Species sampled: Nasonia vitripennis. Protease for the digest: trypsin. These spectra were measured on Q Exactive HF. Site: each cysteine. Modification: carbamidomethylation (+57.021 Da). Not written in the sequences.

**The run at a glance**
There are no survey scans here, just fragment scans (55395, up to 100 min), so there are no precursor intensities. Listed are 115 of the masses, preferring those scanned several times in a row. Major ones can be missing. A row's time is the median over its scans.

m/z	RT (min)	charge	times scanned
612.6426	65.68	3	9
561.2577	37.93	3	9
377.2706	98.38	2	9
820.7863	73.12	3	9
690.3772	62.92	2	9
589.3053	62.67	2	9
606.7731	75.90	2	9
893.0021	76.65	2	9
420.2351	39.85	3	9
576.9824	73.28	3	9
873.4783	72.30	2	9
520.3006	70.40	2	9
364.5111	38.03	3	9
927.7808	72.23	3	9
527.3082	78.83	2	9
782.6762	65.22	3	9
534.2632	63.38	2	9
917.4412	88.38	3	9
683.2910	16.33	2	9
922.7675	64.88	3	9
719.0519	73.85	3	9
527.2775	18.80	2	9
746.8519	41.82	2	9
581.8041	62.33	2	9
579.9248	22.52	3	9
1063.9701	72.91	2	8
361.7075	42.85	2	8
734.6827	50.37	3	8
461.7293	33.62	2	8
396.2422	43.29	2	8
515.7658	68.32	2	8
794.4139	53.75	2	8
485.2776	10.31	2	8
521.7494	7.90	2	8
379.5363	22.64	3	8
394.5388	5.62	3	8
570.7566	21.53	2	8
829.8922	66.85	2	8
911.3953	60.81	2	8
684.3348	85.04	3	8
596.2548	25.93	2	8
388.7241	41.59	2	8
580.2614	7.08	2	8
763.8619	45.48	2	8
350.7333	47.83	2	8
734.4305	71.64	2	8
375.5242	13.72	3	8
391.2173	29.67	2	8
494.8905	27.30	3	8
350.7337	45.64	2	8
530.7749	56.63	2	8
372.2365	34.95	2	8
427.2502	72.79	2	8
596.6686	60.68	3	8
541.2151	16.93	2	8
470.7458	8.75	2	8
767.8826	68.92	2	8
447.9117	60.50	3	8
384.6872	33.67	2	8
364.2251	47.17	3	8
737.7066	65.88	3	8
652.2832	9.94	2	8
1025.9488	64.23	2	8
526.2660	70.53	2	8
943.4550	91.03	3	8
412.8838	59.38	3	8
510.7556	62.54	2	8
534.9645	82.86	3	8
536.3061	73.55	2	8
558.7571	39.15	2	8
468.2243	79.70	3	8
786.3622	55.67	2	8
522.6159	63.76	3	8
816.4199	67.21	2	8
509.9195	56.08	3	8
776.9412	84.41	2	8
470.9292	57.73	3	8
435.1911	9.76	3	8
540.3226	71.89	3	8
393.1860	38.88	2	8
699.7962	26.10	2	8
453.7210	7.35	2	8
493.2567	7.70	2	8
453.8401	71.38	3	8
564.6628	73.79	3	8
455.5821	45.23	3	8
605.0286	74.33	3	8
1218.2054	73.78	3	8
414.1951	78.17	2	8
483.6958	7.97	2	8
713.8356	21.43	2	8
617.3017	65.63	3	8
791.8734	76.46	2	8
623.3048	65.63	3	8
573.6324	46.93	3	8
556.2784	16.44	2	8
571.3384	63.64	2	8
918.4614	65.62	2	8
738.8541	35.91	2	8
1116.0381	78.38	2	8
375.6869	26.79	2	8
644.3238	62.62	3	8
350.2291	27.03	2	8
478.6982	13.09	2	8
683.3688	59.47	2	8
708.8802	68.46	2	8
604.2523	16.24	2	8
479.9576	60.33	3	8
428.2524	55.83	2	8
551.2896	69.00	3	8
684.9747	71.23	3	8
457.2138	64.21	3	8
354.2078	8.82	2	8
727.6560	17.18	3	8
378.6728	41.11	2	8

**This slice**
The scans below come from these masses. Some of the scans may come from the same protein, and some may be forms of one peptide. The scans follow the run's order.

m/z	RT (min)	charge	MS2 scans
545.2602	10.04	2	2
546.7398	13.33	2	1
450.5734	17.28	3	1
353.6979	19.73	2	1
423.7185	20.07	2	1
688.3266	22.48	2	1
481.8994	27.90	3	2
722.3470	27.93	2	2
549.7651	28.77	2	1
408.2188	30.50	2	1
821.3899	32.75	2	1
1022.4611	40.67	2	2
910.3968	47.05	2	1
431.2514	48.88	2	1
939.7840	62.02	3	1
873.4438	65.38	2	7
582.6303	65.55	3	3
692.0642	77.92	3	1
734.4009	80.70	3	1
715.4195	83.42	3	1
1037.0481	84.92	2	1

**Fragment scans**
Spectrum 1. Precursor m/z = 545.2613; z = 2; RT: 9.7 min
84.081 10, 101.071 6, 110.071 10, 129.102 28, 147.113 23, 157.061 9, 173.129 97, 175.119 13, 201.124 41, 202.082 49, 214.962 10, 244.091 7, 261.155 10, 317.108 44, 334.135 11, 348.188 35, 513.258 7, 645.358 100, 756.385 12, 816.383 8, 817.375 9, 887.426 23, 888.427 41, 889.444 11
Putative peptide: SNDQPTVSNK
Certainty: 99%
Competing matches: -
From: V-SNARE coiled-coil homology domain-containing protein (100119212, A0A7M7HDV2)
Marked peaks: {"y6": 645.358, "TV-CO internal": 173.129, "b2": 202.082, "b3": 317.108, "TV internal": 201.124, "y3": 348.188, "y1-H2O": 129.102, "y1": 147.113, "y7-NH3": 756.385, "immonium K-NH3": 84.081, "y2": 261.155, "DQ internal": 244.091, "immonium Q": 101.071}

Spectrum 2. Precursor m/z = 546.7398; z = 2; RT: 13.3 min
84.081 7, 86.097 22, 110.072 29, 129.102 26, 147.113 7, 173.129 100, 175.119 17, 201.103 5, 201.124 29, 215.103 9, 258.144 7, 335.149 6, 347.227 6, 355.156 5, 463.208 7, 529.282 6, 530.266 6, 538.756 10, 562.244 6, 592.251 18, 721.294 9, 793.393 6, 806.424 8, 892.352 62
Putative peptide: SLGNEEQCR
Certainty: 99%
Competing matches: -
From: Tetratricopeptide repeat protein 12 (100116415, A0A7M7LIY9)
Marked peaks: {"a2": 173.129, "y7": 892.352, "b2": 201.124, "immonium L/I": 86.097, "y4": 592.251, "y1": 175.119, "y5": 721.294, "y3": 463.208, "b3": 258.144, "y2": 335.149}

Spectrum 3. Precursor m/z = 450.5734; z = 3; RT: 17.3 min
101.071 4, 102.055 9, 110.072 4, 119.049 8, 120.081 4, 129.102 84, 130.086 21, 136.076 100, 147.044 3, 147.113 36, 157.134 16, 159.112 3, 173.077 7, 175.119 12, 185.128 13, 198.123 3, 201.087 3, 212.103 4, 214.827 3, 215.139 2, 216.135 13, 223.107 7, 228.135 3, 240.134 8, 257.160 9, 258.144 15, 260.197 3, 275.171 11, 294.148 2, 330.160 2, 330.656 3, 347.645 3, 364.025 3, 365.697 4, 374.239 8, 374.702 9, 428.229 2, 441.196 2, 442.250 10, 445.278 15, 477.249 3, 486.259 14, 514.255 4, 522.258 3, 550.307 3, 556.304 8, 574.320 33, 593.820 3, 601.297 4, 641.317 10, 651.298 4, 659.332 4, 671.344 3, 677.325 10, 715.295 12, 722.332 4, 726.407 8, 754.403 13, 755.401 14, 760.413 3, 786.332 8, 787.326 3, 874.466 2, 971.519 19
Putative peptide: YSKPNSVEAVQK
Certainty: 99%
Competing matches: -
From: Putative odorant binding protein 28 (OBP28, G8B1N3)
Marked peaks: {"immonium Y": 136.076, "y1-H2O": 129.102, "y1": 147.113, "y5": 574.320, "y1-NH3": 130.086, "y9": 971.519, "y2-NH3": 258.144, "y4": 445.278, "y9²⁺": 486.259, "SK internal": 216.135, "y2": 275.171, "b6": 677.325, "immonium E": 102.055, "y2-H2O": 257.160, "y5-H2O": 556.304, "y3": 374.239, "a2": 223.107, "PN internal": 212.103, "immonium Q": 101.071, "y10²⁺": 550.307, "VQ internal": 228.135, "SK-H2O internal": 198.123, "b6-NH3²⁺": 330.656, "y9-H2O²⁺": 477.249, "EA internal": 201.087, "y7": 760.413, "y11²⁺": 593.820, "b6-H2O²⁺": 330.160, "y8": 874.466}

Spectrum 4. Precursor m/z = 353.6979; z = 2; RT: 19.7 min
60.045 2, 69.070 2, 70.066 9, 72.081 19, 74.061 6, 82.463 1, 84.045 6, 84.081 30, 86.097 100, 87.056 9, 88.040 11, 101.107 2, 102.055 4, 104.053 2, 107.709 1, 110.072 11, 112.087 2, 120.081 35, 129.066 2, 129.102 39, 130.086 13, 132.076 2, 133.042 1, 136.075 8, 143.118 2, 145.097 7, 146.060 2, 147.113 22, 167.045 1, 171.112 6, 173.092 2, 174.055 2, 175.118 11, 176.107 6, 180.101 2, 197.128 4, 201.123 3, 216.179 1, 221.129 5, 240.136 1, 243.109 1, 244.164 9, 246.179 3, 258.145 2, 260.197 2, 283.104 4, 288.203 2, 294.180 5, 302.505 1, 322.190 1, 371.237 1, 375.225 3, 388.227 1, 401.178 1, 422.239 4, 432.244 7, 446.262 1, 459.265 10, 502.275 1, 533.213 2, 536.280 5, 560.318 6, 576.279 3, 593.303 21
Putative peptide: IGNGAFK
Certainty: 98%
Competing matches: -
From: Tetratricopeptide repeat protein 12 (100116415, A0A7M7LIY9)
Marked peaks: {"immonium L/I": 86.097, "y1-H2O": 129.102, "immonium F": 120.081, "immonium K-NH3": 84.081, "y1": 147.113, "y6": 593.303, "y1-NH3": 130.086, "immonium N": 87.056, "b2": 171.112, "y5": 536.280, "y2": 294.180, "y4": 422.239, "y6-NH3": 576.279, "GA internal": 129.066, "a2": 143.118, "immonium K": 101.107, "NGA internal": 243.109}

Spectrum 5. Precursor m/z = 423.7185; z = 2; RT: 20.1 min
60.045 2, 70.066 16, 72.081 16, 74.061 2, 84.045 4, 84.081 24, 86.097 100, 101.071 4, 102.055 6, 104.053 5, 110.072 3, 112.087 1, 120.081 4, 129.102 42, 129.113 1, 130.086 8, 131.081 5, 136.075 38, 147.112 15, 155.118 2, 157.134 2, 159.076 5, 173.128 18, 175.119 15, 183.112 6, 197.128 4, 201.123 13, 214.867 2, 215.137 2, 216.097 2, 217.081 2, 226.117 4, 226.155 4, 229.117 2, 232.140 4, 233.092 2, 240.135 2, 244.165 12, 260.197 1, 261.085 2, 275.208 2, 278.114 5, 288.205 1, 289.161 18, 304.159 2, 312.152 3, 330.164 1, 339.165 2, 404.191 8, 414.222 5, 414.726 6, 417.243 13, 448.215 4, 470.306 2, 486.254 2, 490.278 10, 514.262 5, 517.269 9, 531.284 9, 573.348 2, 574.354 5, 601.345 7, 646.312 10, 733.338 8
Putative peptide: LSELDNR
Certainty: 99%
Competing matches: -
From: V-SNARE coiled-coil homology domain-containing protein (100119212, A0A7M7HDV2)
Marked peaks: {"immonium L/I": 86.097, "a2": 173.128, "y2": 289.161, "y1": 175.119, "b2": 201.123, "y5": 646.312, "y4": 517.269, "y6": 733.338, "y3": 404.191, "immonium E": 102.055, "b2-H2O": 183.112, "immonium E-H2O": 84.045, "b3-H2O": 312.152, "immonium S": 60.045, "immonium R": 129.113, "immonium R-NH3": 112.087, "b3": 330.164}

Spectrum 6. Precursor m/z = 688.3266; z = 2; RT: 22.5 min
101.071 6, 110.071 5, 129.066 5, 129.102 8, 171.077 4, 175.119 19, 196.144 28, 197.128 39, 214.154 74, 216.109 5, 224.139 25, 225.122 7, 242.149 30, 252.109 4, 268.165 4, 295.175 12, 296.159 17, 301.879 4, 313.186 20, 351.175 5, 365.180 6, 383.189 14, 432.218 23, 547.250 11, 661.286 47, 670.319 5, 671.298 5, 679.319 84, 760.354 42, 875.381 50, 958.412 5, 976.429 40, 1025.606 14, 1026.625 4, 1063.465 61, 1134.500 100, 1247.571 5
Putative peptide: QLASTDVNDQER
Certainty: 99%
Competing matches: -
From: Tetratricopeptide repeat protein 12 (100116415, A0A7M7LIY9)
Marked peaks: {"y10": 1134.500, "precursor-H2O²⁺": 679.319, "a2": 214.154, "y9": 1063.465, "y7": 875.381, "y5": 661.286, "y6": 760.354, "y8": 976.429, "b2": 242.149, "b2-H2O": 224.139, "y3": 432.218, "b3": 313.186, "y1": 175.119, "b3-NH3": 296.159, "b4-NH3": 383.189, "b3-H2O": 295.175, "y4": 547.250, "b2-NH3": 225.122, "a1": 101.071, "y8-H2O": 958.412, "y11": 1247.571}

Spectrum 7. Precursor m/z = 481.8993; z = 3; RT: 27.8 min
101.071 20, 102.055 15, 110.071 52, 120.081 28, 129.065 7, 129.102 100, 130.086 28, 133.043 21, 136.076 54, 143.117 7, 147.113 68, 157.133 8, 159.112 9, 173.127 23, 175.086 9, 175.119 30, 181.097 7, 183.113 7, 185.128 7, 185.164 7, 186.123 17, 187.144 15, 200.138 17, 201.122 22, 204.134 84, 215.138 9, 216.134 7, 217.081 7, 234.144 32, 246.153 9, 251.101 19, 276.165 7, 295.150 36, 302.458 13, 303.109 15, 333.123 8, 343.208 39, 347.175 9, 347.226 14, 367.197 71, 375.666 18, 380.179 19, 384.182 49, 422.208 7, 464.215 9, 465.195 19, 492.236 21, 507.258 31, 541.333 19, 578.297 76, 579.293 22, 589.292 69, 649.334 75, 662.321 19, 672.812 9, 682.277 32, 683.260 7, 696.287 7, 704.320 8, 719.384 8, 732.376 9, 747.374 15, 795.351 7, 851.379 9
Putative peptide: VGNHCNLAACLSK
Certainty: 99%
Competing matches: -
From: Putative odorant binding protein 28 (OBP28, G8B1N3)
Marked peaks: {"a2": 129.102, "y5": 578.297, "y6": 649.334, "y1": 147.113, "immonium H": 110.071, "y2": 234.144, "b6": 682.277, "y4": 507.258, "y1-NH3": 130.086, "immonium C(cam)": 133.043, "AAC internal": 303.109, "y3": 347.226, "y12²⁺": 672.812, "b6-NH3²⁺": 333.123, "y2-H2O": 216.134, "b7": 795.351}

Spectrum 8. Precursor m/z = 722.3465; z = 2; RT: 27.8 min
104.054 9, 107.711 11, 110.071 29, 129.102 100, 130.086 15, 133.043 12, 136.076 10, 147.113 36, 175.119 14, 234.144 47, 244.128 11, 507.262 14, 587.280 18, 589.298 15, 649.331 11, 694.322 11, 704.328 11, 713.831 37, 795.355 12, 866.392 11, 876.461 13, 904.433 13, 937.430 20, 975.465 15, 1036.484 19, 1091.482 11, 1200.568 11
Same neutral mass as scan 7, in a different charge state and at about the same time. The peaks in common include scan 7's b7, y1, y2, y4 and y6.
Putative peptide: VGNHCNLAACLSK
Certainty: 99%
Competing matches: -
From: Putative odorant binding protein 28 (OBP28, G8B1N3)
Marked peaks: {"a2": 129.102, "y2": 234.144, "precursor-NH3²⁺": 713.831, "y1": 147.113, "immonium H": 110.071, "b9": 937.430, "y9": 1036.484, "y10²⁺": 587.280, "y1-NH3": 130.086, "y4": 507.262, "y8": 876.461, "b7": 795.355, "immonium C(cam)": 133.043, "b8": 866.392, "y6": 649.331}

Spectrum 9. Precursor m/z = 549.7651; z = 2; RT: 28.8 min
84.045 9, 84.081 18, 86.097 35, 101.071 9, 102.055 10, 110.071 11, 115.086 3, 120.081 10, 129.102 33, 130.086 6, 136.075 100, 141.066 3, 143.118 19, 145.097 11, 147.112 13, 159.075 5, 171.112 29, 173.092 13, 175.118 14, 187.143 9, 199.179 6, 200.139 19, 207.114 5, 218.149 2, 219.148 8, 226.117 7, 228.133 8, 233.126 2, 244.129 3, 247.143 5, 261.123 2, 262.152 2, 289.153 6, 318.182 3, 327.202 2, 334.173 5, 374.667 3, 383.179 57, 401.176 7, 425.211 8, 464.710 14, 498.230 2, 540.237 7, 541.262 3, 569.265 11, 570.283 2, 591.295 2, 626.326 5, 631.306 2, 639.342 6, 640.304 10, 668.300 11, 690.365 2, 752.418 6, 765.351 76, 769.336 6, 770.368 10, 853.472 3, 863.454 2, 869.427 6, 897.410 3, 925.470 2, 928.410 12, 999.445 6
Putative peptide: VAYPQDYSR
Certainty: 99%
Competing matches: -
From: aralkylamine N-acetyltransferase (103316019, A0A7M7H4F9)
Marked peaks: {"immonium Y": 136.075, "y6": 765.351, "y6²⁺": 383.179, "b2": 171.112, "a2": 143.118, "y1": 175.118, "y7²⁺": 464.710, "y7": 928.410, "y5": 668.300, "immonium Q": 101.071, "immonium Q-NH3": 84.045, "y3": 425.211, "y4": 540.237, "PQ internal": 226.117, "y8": 999.445, "b3": 334.173, "y6-NH3²⁺": 374.667, "y2": 262.152, "YP-CO internal": 233.126, "YP internal": 261.123}

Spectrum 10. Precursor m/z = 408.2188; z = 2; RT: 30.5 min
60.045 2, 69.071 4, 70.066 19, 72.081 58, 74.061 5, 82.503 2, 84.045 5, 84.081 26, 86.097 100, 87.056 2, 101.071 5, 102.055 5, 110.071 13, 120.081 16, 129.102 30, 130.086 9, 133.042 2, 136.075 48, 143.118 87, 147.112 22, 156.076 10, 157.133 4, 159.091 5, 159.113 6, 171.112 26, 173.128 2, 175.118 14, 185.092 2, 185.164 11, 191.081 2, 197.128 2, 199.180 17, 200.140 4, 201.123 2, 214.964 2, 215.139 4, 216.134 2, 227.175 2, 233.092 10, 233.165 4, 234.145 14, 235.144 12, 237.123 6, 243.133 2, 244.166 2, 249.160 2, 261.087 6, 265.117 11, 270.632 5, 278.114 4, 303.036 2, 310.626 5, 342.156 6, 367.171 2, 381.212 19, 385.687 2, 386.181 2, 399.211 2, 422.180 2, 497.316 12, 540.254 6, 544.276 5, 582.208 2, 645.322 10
Putative peptide: AVTYFSK
Certainty: 99%
Competing matches: -
From: Tetratricopeptide repeat protein 12 (100116415, A0A7M7LIY9)
Marked peaks: {"a2": 143.118, "immonium V": 72.081, "immonium Y": 136.075, "y1-H2O": 129.102, "immonium K-NH3": 84.081, "b2": 171.112, "y1": 147.112, "y3": 381.212, "immonium F": 120.081, "y2": 234.145, "TY internal": 265.117, "y5": 645.322, "y1-NH3": 130.086, "TY-CO internal": 237.123, "y4": 544.276, "immonium T": 74.061, "VT internal": 201.123, "VT-CO internal": 173.128, "immonium S": 60.045, "a3": 244.166, "y2-H2O": 216.134, "precursor-H2O²⁺": 399.211}

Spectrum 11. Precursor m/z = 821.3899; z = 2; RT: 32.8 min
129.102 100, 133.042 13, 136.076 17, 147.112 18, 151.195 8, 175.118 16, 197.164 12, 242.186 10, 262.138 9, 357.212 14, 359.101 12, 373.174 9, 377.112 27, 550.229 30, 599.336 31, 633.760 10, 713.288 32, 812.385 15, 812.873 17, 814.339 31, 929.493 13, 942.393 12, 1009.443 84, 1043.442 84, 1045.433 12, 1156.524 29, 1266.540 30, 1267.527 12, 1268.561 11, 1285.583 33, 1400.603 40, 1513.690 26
Putative peptide: KLDEITQTYCQDK
Certainty: 99%
Competing matches: -
From: Putative odorant binding protein 28 (OBP28, G8B1N3)
Marked peaks: {"y1-H2O": 129.102, "y8": 1043.442, "y11": 1400.603, "y10": 1285.583, "y5": 713.288, "b5": 599.336, "y6": 814.339, "y4": 550.229, "y9": 1156.524, "y12": 1513.690, "y1": 147.112, "precursor-NH3²⁺": 812.873, "immonium Y": 136.076, "precursor-H2O²⁺": 812.385, "b3": 357.212, "immonium C(cam)": 133.042, "b8": 929.493, "y7": 942.393, "y10-NH3": 1268.561, "b2": 242.186, "y2": 262.138, "y3-NH3": 373.174}

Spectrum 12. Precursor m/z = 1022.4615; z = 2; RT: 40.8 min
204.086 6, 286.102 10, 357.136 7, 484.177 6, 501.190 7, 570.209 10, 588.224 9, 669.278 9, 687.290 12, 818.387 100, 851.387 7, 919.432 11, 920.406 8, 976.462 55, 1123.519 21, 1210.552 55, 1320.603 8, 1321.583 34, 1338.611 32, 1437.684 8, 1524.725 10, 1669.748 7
Putative peptide: DSTAGSSVQSFGTPTNTEEK with an M+1 precursor
Certainty: 90%
Competing matches: -
From: TIP41-like protein (100117020, A0A7M7H2U2)
Marked peaks: {"y7": 818.387, "y11": 1210.552, "y9": 976.462, "y12-NH3": 1321.583, "y12": 1338.611, "y10": 1123.519, "b8-H2O": 687.290, "y8": 919.432, "y14": 1524.725, "b3-H2O": 286.102, "b7-H2O": 588.224, "y13": 1437.684, "y12-H2O": 1320.603, "b10": 920.406, "b6-H2O": 501.190, "b4-H2O": 357.136}

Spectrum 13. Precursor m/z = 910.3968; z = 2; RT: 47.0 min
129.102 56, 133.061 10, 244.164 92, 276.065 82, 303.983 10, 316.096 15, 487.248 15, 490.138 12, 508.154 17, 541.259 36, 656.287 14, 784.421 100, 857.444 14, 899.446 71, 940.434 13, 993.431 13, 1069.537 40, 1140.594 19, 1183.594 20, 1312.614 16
Putative peptide: DCMTENGIDPTVQDPK
Certainty: 99%
Competing matches: -
From: Putative odorant binding protein 28 (OBP28, G8B1N3)
Marked peaks: {"y7": 784.421, "y2": 244.164, "b2": 276.065, "y8": 899.446, "y1-H2O": 129.102, "y10": 1069.537, "PTVQD internal": 541.259, "y11": 1183.594, "b4": 508.154, "y12": 1312.614, "y4": 487.248, "b4-H2O": 490.138}

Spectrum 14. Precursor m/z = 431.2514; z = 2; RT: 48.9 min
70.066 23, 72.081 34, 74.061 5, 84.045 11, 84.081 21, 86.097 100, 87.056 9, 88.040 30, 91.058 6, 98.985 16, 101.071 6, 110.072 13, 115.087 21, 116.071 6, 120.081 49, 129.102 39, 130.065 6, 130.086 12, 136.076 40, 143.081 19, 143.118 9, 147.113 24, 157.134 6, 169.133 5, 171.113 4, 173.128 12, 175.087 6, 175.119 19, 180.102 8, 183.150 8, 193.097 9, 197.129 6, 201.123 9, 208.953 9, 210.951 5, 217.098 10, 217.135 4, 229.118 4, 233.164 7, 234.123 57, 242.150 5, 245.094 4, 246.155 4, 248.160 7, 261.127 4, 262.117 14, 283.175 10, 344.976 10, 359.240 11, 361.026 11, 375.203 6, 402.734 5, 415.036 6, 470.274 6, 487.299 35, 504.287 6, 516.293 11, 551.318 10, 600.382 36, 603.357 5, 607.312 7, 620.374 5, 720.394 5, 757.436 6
Putative peptide: NFIQLAR
Certainty: 99%
Competing matches: -
From: Tetratricopeptide repeat protein 12 (100116415, A0A7M7LIY9)
Marked peaks: {"immonium L/I": 86.097, "a2": 234.123, "immonium F": 120.081, "y5": 600.382, "y4": 487.299, "y1": 175.119, "b2": 262.117, "y3": 359.240, "immonium Q-NH3": 84.045, "a1": 87.056, "y4-NH3": 470.274, "immonium Q": 101.071, "b3": 375.203, "y2": 246.155, "b2-NH3": 245.094}

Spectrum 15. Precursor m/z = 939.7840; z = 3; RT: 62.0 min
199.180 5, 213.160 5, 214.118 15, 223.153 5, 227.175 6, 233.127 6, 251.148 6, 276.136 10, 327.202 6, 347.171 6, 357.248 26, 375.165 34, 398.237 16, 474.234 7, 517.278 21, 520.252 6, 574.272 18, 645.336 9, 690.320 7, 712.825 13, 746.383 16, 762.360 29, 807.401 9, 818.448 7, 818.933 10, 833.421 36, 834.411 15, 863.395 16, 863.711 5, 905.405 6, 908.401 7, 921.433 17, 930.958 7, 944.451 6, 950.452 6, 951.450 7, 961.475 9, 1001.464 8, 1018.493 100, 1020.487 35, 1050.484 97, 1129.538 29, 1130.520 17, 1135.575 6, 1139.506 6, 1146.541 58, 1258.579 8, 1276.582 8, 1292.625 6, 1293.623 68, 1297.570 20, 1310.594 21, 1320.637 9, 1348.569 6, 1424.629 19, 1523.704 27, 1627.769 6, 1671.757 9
Putative peptide: AAALDVHENEPYNVFQGQSTQCPLK with an M+1 precursor
Certainty: 99%
Competing matches: -
From: C-terminal-binding protein (A0A7M7IU58)
Marked peaks: {"y9": 1018.493, "b10": 1050.484, "y11": 1293.623, "y10": 1146.541, "y7": 833.421, "PYN internal": 375.165, "b11-H2O": 1129.538, "b14²⁺": 762.360, "b14": 1523.704, "y3": 357.248, "y4": 517.278, "b12": 1310.594, "b13": 1424.629, "b11²⁺": 574.272, "b11-NH3": 1130.520, "b9": 921.433, "y6": 746.383, "b3": 214.118, "b13²⁺": 712.825, "y8": 961.475, "y5": 645.336, "b8": 807.401, "y9-NH3": 1001.464, "y11-NH3": 1276.582, "PYNV internal": 474.234, "y8-NH3": 944.451, "b4": 327.202}

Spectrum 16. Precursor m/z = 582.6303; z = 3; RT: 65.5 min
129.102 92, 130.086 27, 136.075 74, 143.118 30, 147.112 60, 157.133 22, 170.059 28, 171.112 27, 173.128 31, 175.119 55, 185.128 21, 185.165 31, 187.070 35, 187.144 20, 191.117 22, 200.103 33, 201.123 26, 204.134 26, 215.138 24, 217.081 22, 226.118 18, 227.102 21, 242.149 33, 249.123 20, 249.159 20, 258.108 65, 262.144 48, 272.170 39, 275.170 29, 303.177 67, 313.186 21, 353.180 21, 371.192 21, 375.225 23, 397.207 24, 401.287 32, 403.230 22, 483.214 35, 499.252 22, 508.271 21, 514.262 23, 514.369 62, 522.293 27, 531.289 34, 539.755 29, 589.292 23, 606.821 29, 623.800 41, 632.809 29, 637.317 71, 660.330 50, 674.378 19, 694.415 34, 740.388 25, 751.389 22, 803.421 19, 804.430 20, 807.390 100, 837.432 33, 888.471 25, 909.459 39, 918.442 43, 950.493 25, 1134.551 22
Putative peptide: ADALQIGAAQFEQQAGK
Certainty: 99%
Competing matches: -
From: V-SNARE coiled-coil homology domain-containing protein (100119212, A0A7M7HDV2)
Marked peaks: {"y7": 807.390, "y1-H2O": 129.102, "b3": 258.108, "y1": 147.112, "y6": 660.330, "b2": 187.070, "y5": 531.289, "GAA internal": 200.103, "IGA internal": 242.149, "y3": 275.170, "y1-NH3": 130.086, "y2": 204.134, "b8": 740.388, "y5-NH3": 514.262, "y4": 403.230, "b5": 499.252, "y11": 1134.551, "b4": 371.192, "b4-H2O": 353.180, "ALQ internal": 313.186}

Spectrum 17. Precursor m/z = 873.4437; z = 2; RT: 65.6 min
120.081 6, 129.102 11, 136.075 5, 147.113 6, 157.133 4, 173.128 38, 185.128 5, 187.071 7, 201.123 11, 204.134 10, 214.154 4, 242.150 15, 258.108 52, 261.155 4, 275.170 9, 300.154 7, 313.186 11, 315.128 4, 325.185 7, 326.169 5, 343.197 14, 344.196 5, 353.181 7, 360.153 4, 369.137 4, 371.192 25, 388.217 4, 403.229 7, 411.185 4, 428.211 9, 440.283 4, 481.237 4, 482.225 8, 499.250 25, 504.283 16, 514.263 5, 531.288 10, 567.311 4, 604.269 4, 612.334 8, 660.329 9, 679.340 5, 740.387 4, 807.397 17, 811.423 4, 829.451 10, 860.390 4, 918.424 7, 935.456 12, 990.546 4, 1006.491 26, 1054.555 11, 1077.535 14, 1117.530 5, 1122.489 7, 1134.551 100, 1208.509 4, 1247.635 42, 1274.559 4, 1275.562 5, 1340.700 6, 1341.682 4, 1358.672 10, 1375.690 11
The same neutral mass as scan 16, at another charge and at about the same time. Shared peaks include that scan's y1, y2, y3, y4, y5, y6, y7 and y11.
Putative peptide: ADALQIGAAQFEQQAGK
Certainty: 99%
Competing matches: -
From: V-SNARE coiled-coil homology domain-containing protein (100119212, A0A7M7HDV2)
Marked peaks: {"y11": 1134.551, "b3": 258.108, "y12": 1247.635, "y9": 1006.491, "b4": 371.192, "b5": 499.250, "y7": 807.397, "LQ internal": 242.150, "a4": 343.197, "y10": 1077.535, "y8": 935.456, "ALQ internal": 313.186, "y1-H2O": 129.102, "y13": 1375.690, "y5": 531.288, "y13-NH3": 1358.672, "y2": 204.134, "DALQ internal": 428.211, "y6": 660.329, "y3": 275.170, "b5-NH3": 482.225, "b6": 612.334, "DAL internal": 300.154, "y8-NH3": 918.424, "b4-H2O": 353.181, "y4": 403.229, "b2": 187.071, "immonium F": 120.081, "y1": 147.113, "AL internal": 185.128, "y5-NH3": 514.263, "y11-NH3": 1117.530, "y13-H2O²⁺": 679.340, "LQ-CO internal": 214.154, "AL-CO internal": 157.133, "b5-H2O": 481.237, "b9": 811.423, "b8": 740.387}

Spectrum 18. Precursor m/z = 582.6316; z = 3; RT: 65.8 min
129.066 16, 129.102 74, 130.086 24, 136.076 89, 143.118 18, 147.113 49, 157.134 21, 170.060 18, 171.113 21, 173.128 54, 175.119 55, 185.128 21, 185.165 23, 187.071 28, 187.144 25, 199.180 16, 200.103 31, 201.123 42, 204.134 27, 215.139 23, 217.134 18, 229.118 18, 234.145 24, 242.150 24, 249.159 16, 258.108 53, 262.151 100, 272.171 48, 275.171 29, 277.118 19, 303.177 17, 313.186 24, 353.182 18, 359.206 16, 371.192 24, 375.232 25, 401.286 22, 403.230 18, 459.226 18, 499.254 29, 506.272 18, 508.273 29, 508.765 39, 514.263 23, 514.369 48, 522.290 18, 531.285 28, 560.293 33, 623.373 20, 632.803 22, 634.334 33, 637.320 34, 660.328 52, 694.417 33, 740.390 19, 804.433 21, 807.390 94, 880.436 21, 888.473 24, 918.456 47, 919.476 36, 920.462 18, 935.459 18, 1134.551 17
Same neutral mass as scan 17, in a different charge state and at about the same time. Recurring here: that scan's y2, y3, y4, y5, y6, y7, y8 and y11.
Putative peptide: ADALQIGAAQFEQQAGK
Certainty: 99%
Competing matches: -
From: V-SNARE coiled-coil homology domain-containing protein (100119212, A0A7M7HDV2)
Marked peaks: {"y7": 807.390, "y1-H2O": 129.102, "b3": 258.108, "y6": 660.328, "y1": 147.113, "GAA internal": 200.103, "y3": 275.171, "b5": 499.254, "y5": 531.285, "b2": 187.071, "y2": 204.134, "ALQ internal": 313.186, "IGA internal": 242.150, "y1-NH3": 130.086, "b4": 371.192, "y5-NH3": 514.263, "b8": 740.390, "y8-H2O²⁺": 459.226, "y8": 935.459, "b4-H2O": 353.182, "y4": 403.230, "y11": 1134.551}

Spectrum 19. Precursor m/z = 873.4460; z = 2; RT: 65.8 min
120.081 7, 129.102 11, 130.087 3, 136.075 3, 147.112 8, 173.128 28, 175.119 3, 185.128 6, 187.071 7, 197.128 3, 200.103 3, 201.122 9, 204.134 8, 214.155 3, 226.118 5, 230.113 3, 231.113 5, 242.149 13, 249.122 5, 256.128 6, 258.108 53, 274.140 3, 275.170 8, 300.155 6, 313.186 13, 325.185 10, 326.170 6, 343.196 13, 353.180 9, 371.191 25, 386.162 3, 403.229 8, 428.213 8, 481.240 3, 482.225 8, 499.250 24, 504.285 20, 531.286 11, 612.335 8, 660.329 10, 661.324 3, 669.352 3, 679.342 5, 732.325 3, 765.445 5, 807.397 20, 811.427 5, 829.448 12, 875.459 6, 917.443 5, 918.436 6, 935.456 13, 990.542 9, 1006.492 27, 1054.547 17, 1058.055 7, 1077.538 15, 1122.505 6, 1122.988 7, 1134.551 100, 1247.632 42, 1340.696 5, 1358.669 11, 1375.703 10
Same neutral mass as scan 18, at another charge and at about the same time. Recurring here: that scan's y2, y3, y4, y5, y6, y7, y8 and y11.
Putative peptide: ADALQIGAAQFEQQAGK
Certainty: 99%
Competing matches: -
From: V-SNARE coiled-coil homology domain-containing protein (100119212, A0A7M7HDV2)
Marked peaks: {"y11": 1134.551, "b3": 258.108, "y12": 1247.632, "y9": 1006.492, "b4": 371.191, "b5": 499.250, "y7": 807.397, "y10": 1077.538, "a4": 343.196, "LQ internal": 242.149, "y8": 935.456, "ALQ internal": 313.186, "y5": 531.286, "y13-NH3": 1358.669, "y1-H2O": 129.102, "y6": 660.329, "y13": 1375.703, "b4-H2O": 353.180, "DALQ internal": 428.213, "b5-NH3": 482.225, "y3": 275.170, "y2": 204.134, "y4": 403.229, "b6": 612.335, "y1": 147.112, "immonium F": 120.081, "b2": 187.071, "DAL internal": 300.155, "y8-NH3": 918.436, "AL internal": 185.128, "y13-H2O²⁺": 679.342, "b9": 811.427, "y8-H2O": 917.443, "AQ internal": 200.103, "y1-NH3": 130.087, "a3": 230.113, "b7": 669.352, "LQ-CO internal": 214.155, "b5-H2O": 481.240}

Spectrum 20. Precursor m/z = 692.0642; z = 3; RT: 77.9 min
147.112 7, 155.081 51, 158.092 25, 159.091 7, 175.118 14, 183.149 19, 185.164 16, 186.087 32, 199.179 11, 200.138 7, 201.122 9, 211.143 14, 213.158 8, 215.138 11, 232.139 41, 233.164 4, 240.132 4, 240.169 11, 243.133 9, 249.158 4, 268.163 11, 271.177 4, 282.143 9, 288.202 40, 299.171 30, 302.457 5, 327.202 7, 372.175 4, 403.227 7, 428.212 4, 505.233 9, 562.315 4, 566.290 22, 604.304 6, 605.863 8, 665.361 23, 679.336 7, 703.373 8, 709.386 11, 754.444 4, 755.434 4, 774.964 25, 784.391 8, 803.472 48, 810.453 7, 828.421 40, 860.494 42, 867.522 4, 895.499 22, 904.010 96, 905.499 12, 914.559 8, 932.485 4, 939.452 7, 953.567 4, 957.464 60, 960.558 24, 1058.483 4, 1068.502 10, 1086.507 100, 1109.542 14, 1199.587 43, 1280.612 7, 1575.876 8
Putative peptide: GPISNGPIQTRPLVALLDGR
Certainty: 90%
Competing matches: -
From: C-terminal-binding protein (A0A7M7IU58)
Marked peaks: {"y17²⁺": 904.010, "b2": 155.081, "y15²⁺": 803.472, "y16²⁺": 860.494, "y2": 232.139, "y1-NH3": 158.092, "y14²⁺": 774.964, "y18²⁺": 960.558, "y17-NH3²⁺": 895.499, "y1": 175.118, "b3": 268.163, "a3": 240.169, "y11²⁺": 605.863, "y9": 953.567}
Looks chimeric with: NALEEYVYDLR (2+, m/z 692.84): b2 186.087, y2 288.202, b3 299.171, y3 403.227, b4 428.212, y4 566.290, y5 665.361, y6 828.421, y7 957.464, y8 1086.507, y9 1199.587

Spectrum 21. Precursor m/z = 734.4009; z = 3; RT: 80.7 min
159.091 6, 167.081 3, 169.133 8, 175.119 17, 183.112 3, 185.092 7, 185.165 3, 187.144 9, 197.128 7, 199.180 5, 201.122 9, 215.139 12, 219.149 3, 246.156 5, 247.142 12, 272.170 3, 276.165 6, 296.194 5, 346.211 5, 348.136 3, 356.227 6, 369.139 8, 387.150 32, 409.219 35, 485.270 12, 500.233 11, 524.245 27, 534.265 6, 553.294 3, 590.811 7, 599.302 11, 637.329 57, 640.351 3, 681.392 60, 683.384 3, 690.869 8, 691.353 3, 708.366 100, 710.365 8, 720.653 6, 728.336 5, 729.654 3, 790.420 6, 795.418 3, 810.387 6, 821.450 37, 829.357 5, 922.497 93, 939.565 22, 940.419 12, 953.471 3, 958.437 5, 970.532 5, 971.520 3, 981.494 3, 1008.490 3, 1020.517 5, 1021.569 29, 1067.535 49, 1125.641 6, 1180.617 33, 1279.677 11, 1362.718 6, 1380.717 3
Putative peptide: KVQEPVPSSDLVTLAIDYAR
Certainty: 99%
Competing matches: -
From: 26S proteasome non-ATPase regulatory subunit 8 (A0A7M7LMI2)
Marked peaks: {"y6": 708.366, "y8": 922.497, "b6": 681.392, "y5": 637.329, "b10": 1067.535, "y7": 821.450, "y3": 409.219, "b11": 1180.617, "PSSD internal": 387.150, "y9": 1021.569, "y4": 524.245, "y1": 175.119, "TL internal": 215.139, "b4": 485.270, "PSSDLV internal": 599.302, "b12": 1279.677, "PSSDL internal": 500.233, "VT internal": 201.122, "TL-CO internal": 187.144, "PV-CO internal": 169.133, "b13²⁺": 690.869, "PV internal": 197.128, "b11²⁺": 590.811, "PS internal": 185.092, "b13-H2O": 1362.718, "b10²⁺": 534.265, "b3": 356.227, "y2": 246.156, "PS-H2O internal": 167.081, "b12²⁺": 640.351, "VT-H2O internal": 183.112}

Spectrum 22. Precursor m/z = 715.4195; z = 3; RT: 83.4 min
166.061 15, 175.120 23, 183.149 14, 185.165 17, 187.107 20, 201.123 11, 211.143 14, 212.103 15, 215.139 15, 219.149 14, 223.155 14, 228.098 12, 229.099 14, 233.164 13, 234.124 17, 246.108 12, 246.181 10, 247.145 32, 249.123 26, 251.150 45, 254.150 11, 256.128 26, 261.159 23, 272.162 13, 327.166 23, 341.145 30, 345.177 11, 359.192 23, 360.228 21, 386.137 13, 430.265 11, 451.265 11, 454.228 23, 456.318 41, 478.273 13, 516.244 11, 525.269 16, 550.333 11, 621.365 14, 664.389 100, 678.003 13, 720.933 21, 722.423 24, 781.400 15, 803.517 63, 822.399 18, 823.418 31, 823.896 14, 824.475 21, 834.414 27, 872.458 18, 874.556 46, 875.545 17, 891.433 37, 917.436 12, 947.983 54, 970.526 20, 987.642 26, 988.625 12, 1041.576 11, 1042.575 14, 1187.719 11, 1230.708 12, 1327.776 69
Putative peptide: VSSALFVLPNEIAPHLPLVK
Certainty: 99%
Competing matches: -
From: TIP41-like protein (100117020, A0A7M7H2U2)
Marked peaks: {"y12²⁺": 664.389, "y12": 1327.776, "y7": 803.517, "y8": 874.556, "y4": 456.318, "PNE internal": 341.145, "b3-H2O": 256.128, "y9": 987.642, "b4-H2O": 327.166, "SSAL internal": 359.192, "LPNE internal": 454.228, "LFV internal": 360.228, "y13²⁺": 720.933, "b2": 187.107, "PNEIA internal": 525.269, "SAL internal": 272.162, "y11": 1230.708, "SSA internal": 246.108, "SSA-H2O internal": 228.098, "SAL-H2O internal": 254.150, "b4": 345.177, "y10-NH3²⁺": 550.333, "y2": 246.181}

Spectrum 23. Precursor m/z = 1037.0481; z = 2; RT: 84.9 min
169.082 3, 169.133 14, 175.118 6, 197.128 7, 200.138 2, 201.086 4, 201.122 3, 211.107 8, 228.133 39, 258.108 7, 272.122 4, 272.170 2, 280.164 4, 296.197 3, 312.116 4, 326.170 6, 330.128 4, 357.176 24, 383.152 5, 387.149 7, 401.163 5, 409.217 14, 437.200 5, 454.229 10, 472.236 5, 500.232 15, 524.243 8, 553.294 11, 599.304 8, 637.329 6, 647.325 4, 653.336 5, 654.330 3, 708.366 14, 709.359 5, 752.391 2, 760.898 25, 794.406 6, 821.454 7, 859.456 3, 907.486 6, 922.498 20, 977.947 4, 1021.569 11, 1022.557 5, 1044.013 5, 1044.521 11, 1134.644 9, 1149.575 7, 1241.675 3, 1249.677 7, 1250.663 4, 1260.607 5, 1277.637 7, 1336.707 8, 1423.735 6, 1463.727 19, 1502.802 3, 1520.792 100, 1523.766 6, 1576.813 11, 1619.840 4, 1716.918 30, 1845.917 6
Compared with scan 21, this peptide measures about 128.10 Da lighter. The peaks in common include that scan's y1, y3, y4, y5, y6, y7, y8 and y9. Moved by the same mass: scan 21's b3 to 228.133 (b2 here), b4 to 357.176 (b3 here), b6 to 553.294 (b5 here).
Putative peptide: VQEPVPSSDLVTLAIDYAR
Certainty: 99%
Competing matches: -
From: 26S proteasome non-ATPase regulatory subunit 8 (A0A7M7LMI2)
Marked peaks: {"y14": 1520.792, "b2": 228.133, "y16": 1716.918, "y14²⁺": 760.898, "b3": 357.176, "y8": 922.498, "PSSDL internal": 500.232, "y3": 409.217, "y6": 708.366, "PV-CO internal": 169.133, "y9": 1021.569, "b5": 553.294, "b4": 454.229, "y10": 1134.644, "y4": 524.243, "b2-NH3": 211.107, "PSSDLV internal": 599.304, "y12": 1336.707, "PSSD internal": 387.149, "PV internal": 197.128, "QE internal": 258.108, "y11": 1249.677, "y7": 821.454, "y1": 175.118, "EPV internal": 326.170, "y5": 637.329, "y13": 1423.735, "b4-NH3": 437.200, "PSS internal": 272.122, "VT internal": 201.122, "a2": 200.138, "y14-NH3²⁺": 752.391}

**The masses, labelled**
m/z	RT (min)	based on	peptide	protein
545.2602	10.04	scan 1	SNDQPTVSNK	V-SNARE coiled-coil homology domain-containing protein (A0A7M7HDV2)
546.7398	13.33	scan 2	SLGNEEQCR	Tetratricopeptide repeat protein 12 (A0A7M7LIY9)
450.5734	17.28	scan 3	YSKPNSVEAVQK	OBP28
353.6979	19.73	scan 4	IGNGAFK	Tetratricopeptide repeat protein 12 (A0A7M7LIY9)
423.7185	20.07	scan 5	LSELDNR	V-SNARE coiled-coil homology domain-containing protein (A0A7M7HDV2)
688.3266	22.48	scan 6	QLASTDVNDQER	Tetratricopeptide repeat protein 12 (A0A7M7LIY9)
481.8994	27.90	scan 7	VGNHCNLAACLSK	OBP28
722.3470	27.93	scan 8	VGNHCNLAACLSK	OBP28
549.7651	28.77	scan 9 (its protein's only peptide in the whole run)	VAYPQDYSR	aralkylamine N-acetyltransferase (A0A7M7H4F9) (rests on one peptide)
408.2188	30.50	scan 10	AVTYFSK	Tetratricopeptide repeat protein 12 (A0A7M7LIY9)
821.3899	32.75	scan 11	KLDEITQTYCQDK	OBP28
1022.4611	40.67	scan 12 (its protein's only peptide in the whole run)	DSTAGSSVQSFGTPTNTEEK with an M+1 precursor	TIP41-like protein (A0A7M7H2U2) (rests on one peptide)
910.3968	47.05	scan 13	DCMTENGIDPTVQDPK	OBP28
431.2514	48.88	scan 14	NFIQLAR	Tetratricopeptide repeat protein 12 (A0A7M7LIY9)
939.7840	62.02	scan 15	AAALDVHENEPYNVFQGQSTQCPLK with an M+1 precursor	C-terminal-binding protein (A0A7M7IU58)
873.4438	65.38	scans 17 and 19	ADALQIGAAQFEQQAGK	V-SNARE coiled-coil homology domain-containing protein (A0A7M7HDV2)
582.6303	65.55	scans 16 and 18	ADALQIGAAQFEQQAGK	V-SNARE coiled-coil homology domain-containing protein (A0A7M7HDV2)
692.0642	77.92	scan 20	GPISNGPIQTRPLVALLDGR	C-terminal-binding protein (A0A7M7IU58)
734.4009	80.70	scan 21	KVQEPVPSSDLVTLAIDYAR	26S proteasome non-ATPase regulatory subunit 8 (A0A7M7LMI2)
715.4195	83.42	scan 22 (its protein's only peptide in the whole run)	VSSALFVLPNEIAPHLPLVK	TIP41-like protein (A0A7M7H2U2) (rests on one peptide)
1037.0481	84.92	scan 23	VQEPVPSSDLVTLAIDYAR	26S proteasome non-ATPase regulatory subunit 8 (A0A7M7LMI2)

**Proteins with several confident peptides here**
- Scans 1, 5, 16, 17, 18 and 19: 3 peptides of V-SNARE coiled-coil homology domain-containing protein (100119212, A0A7M7HDV2). These scans cover residues 16-25 and 55-78 of its 126 residues.
- Scans 2, 4, 6, 10 and 14: 5 peptides of Tetratricopeptide repeat protein 12 (100116415, A0A7M7LIY9). These scans cover residues 54-65, 143-149, 156-162 and 217-232 of its 267 residues.
- Scans 3, 7, 8, 11 and 13: 4 peptides of Putative odorant binding protein 28 (OBP28, G8B1N3). These scans cover residues 28-43 and 79-116 of its 124 residues.
- Scans 12 and 22: 2 peptides of TIP41-like protein (100117020, A0A7M7H2U2). These scans cover residues 250-269 and 310-329 of its 329 residues.
- Scans 15 and 20: 2 peptides of C-terminal-binding protein (A0A7M7IU58). These scans cover residues 18-37 and 287-311 of its 473 residues.
- Scans 21 and 23: 2 peptides of 26S proteasome non-ATPase regulatory subunit 8 (A0A7M7LMI2). These scans cover residues 245-264 of its 270 residues.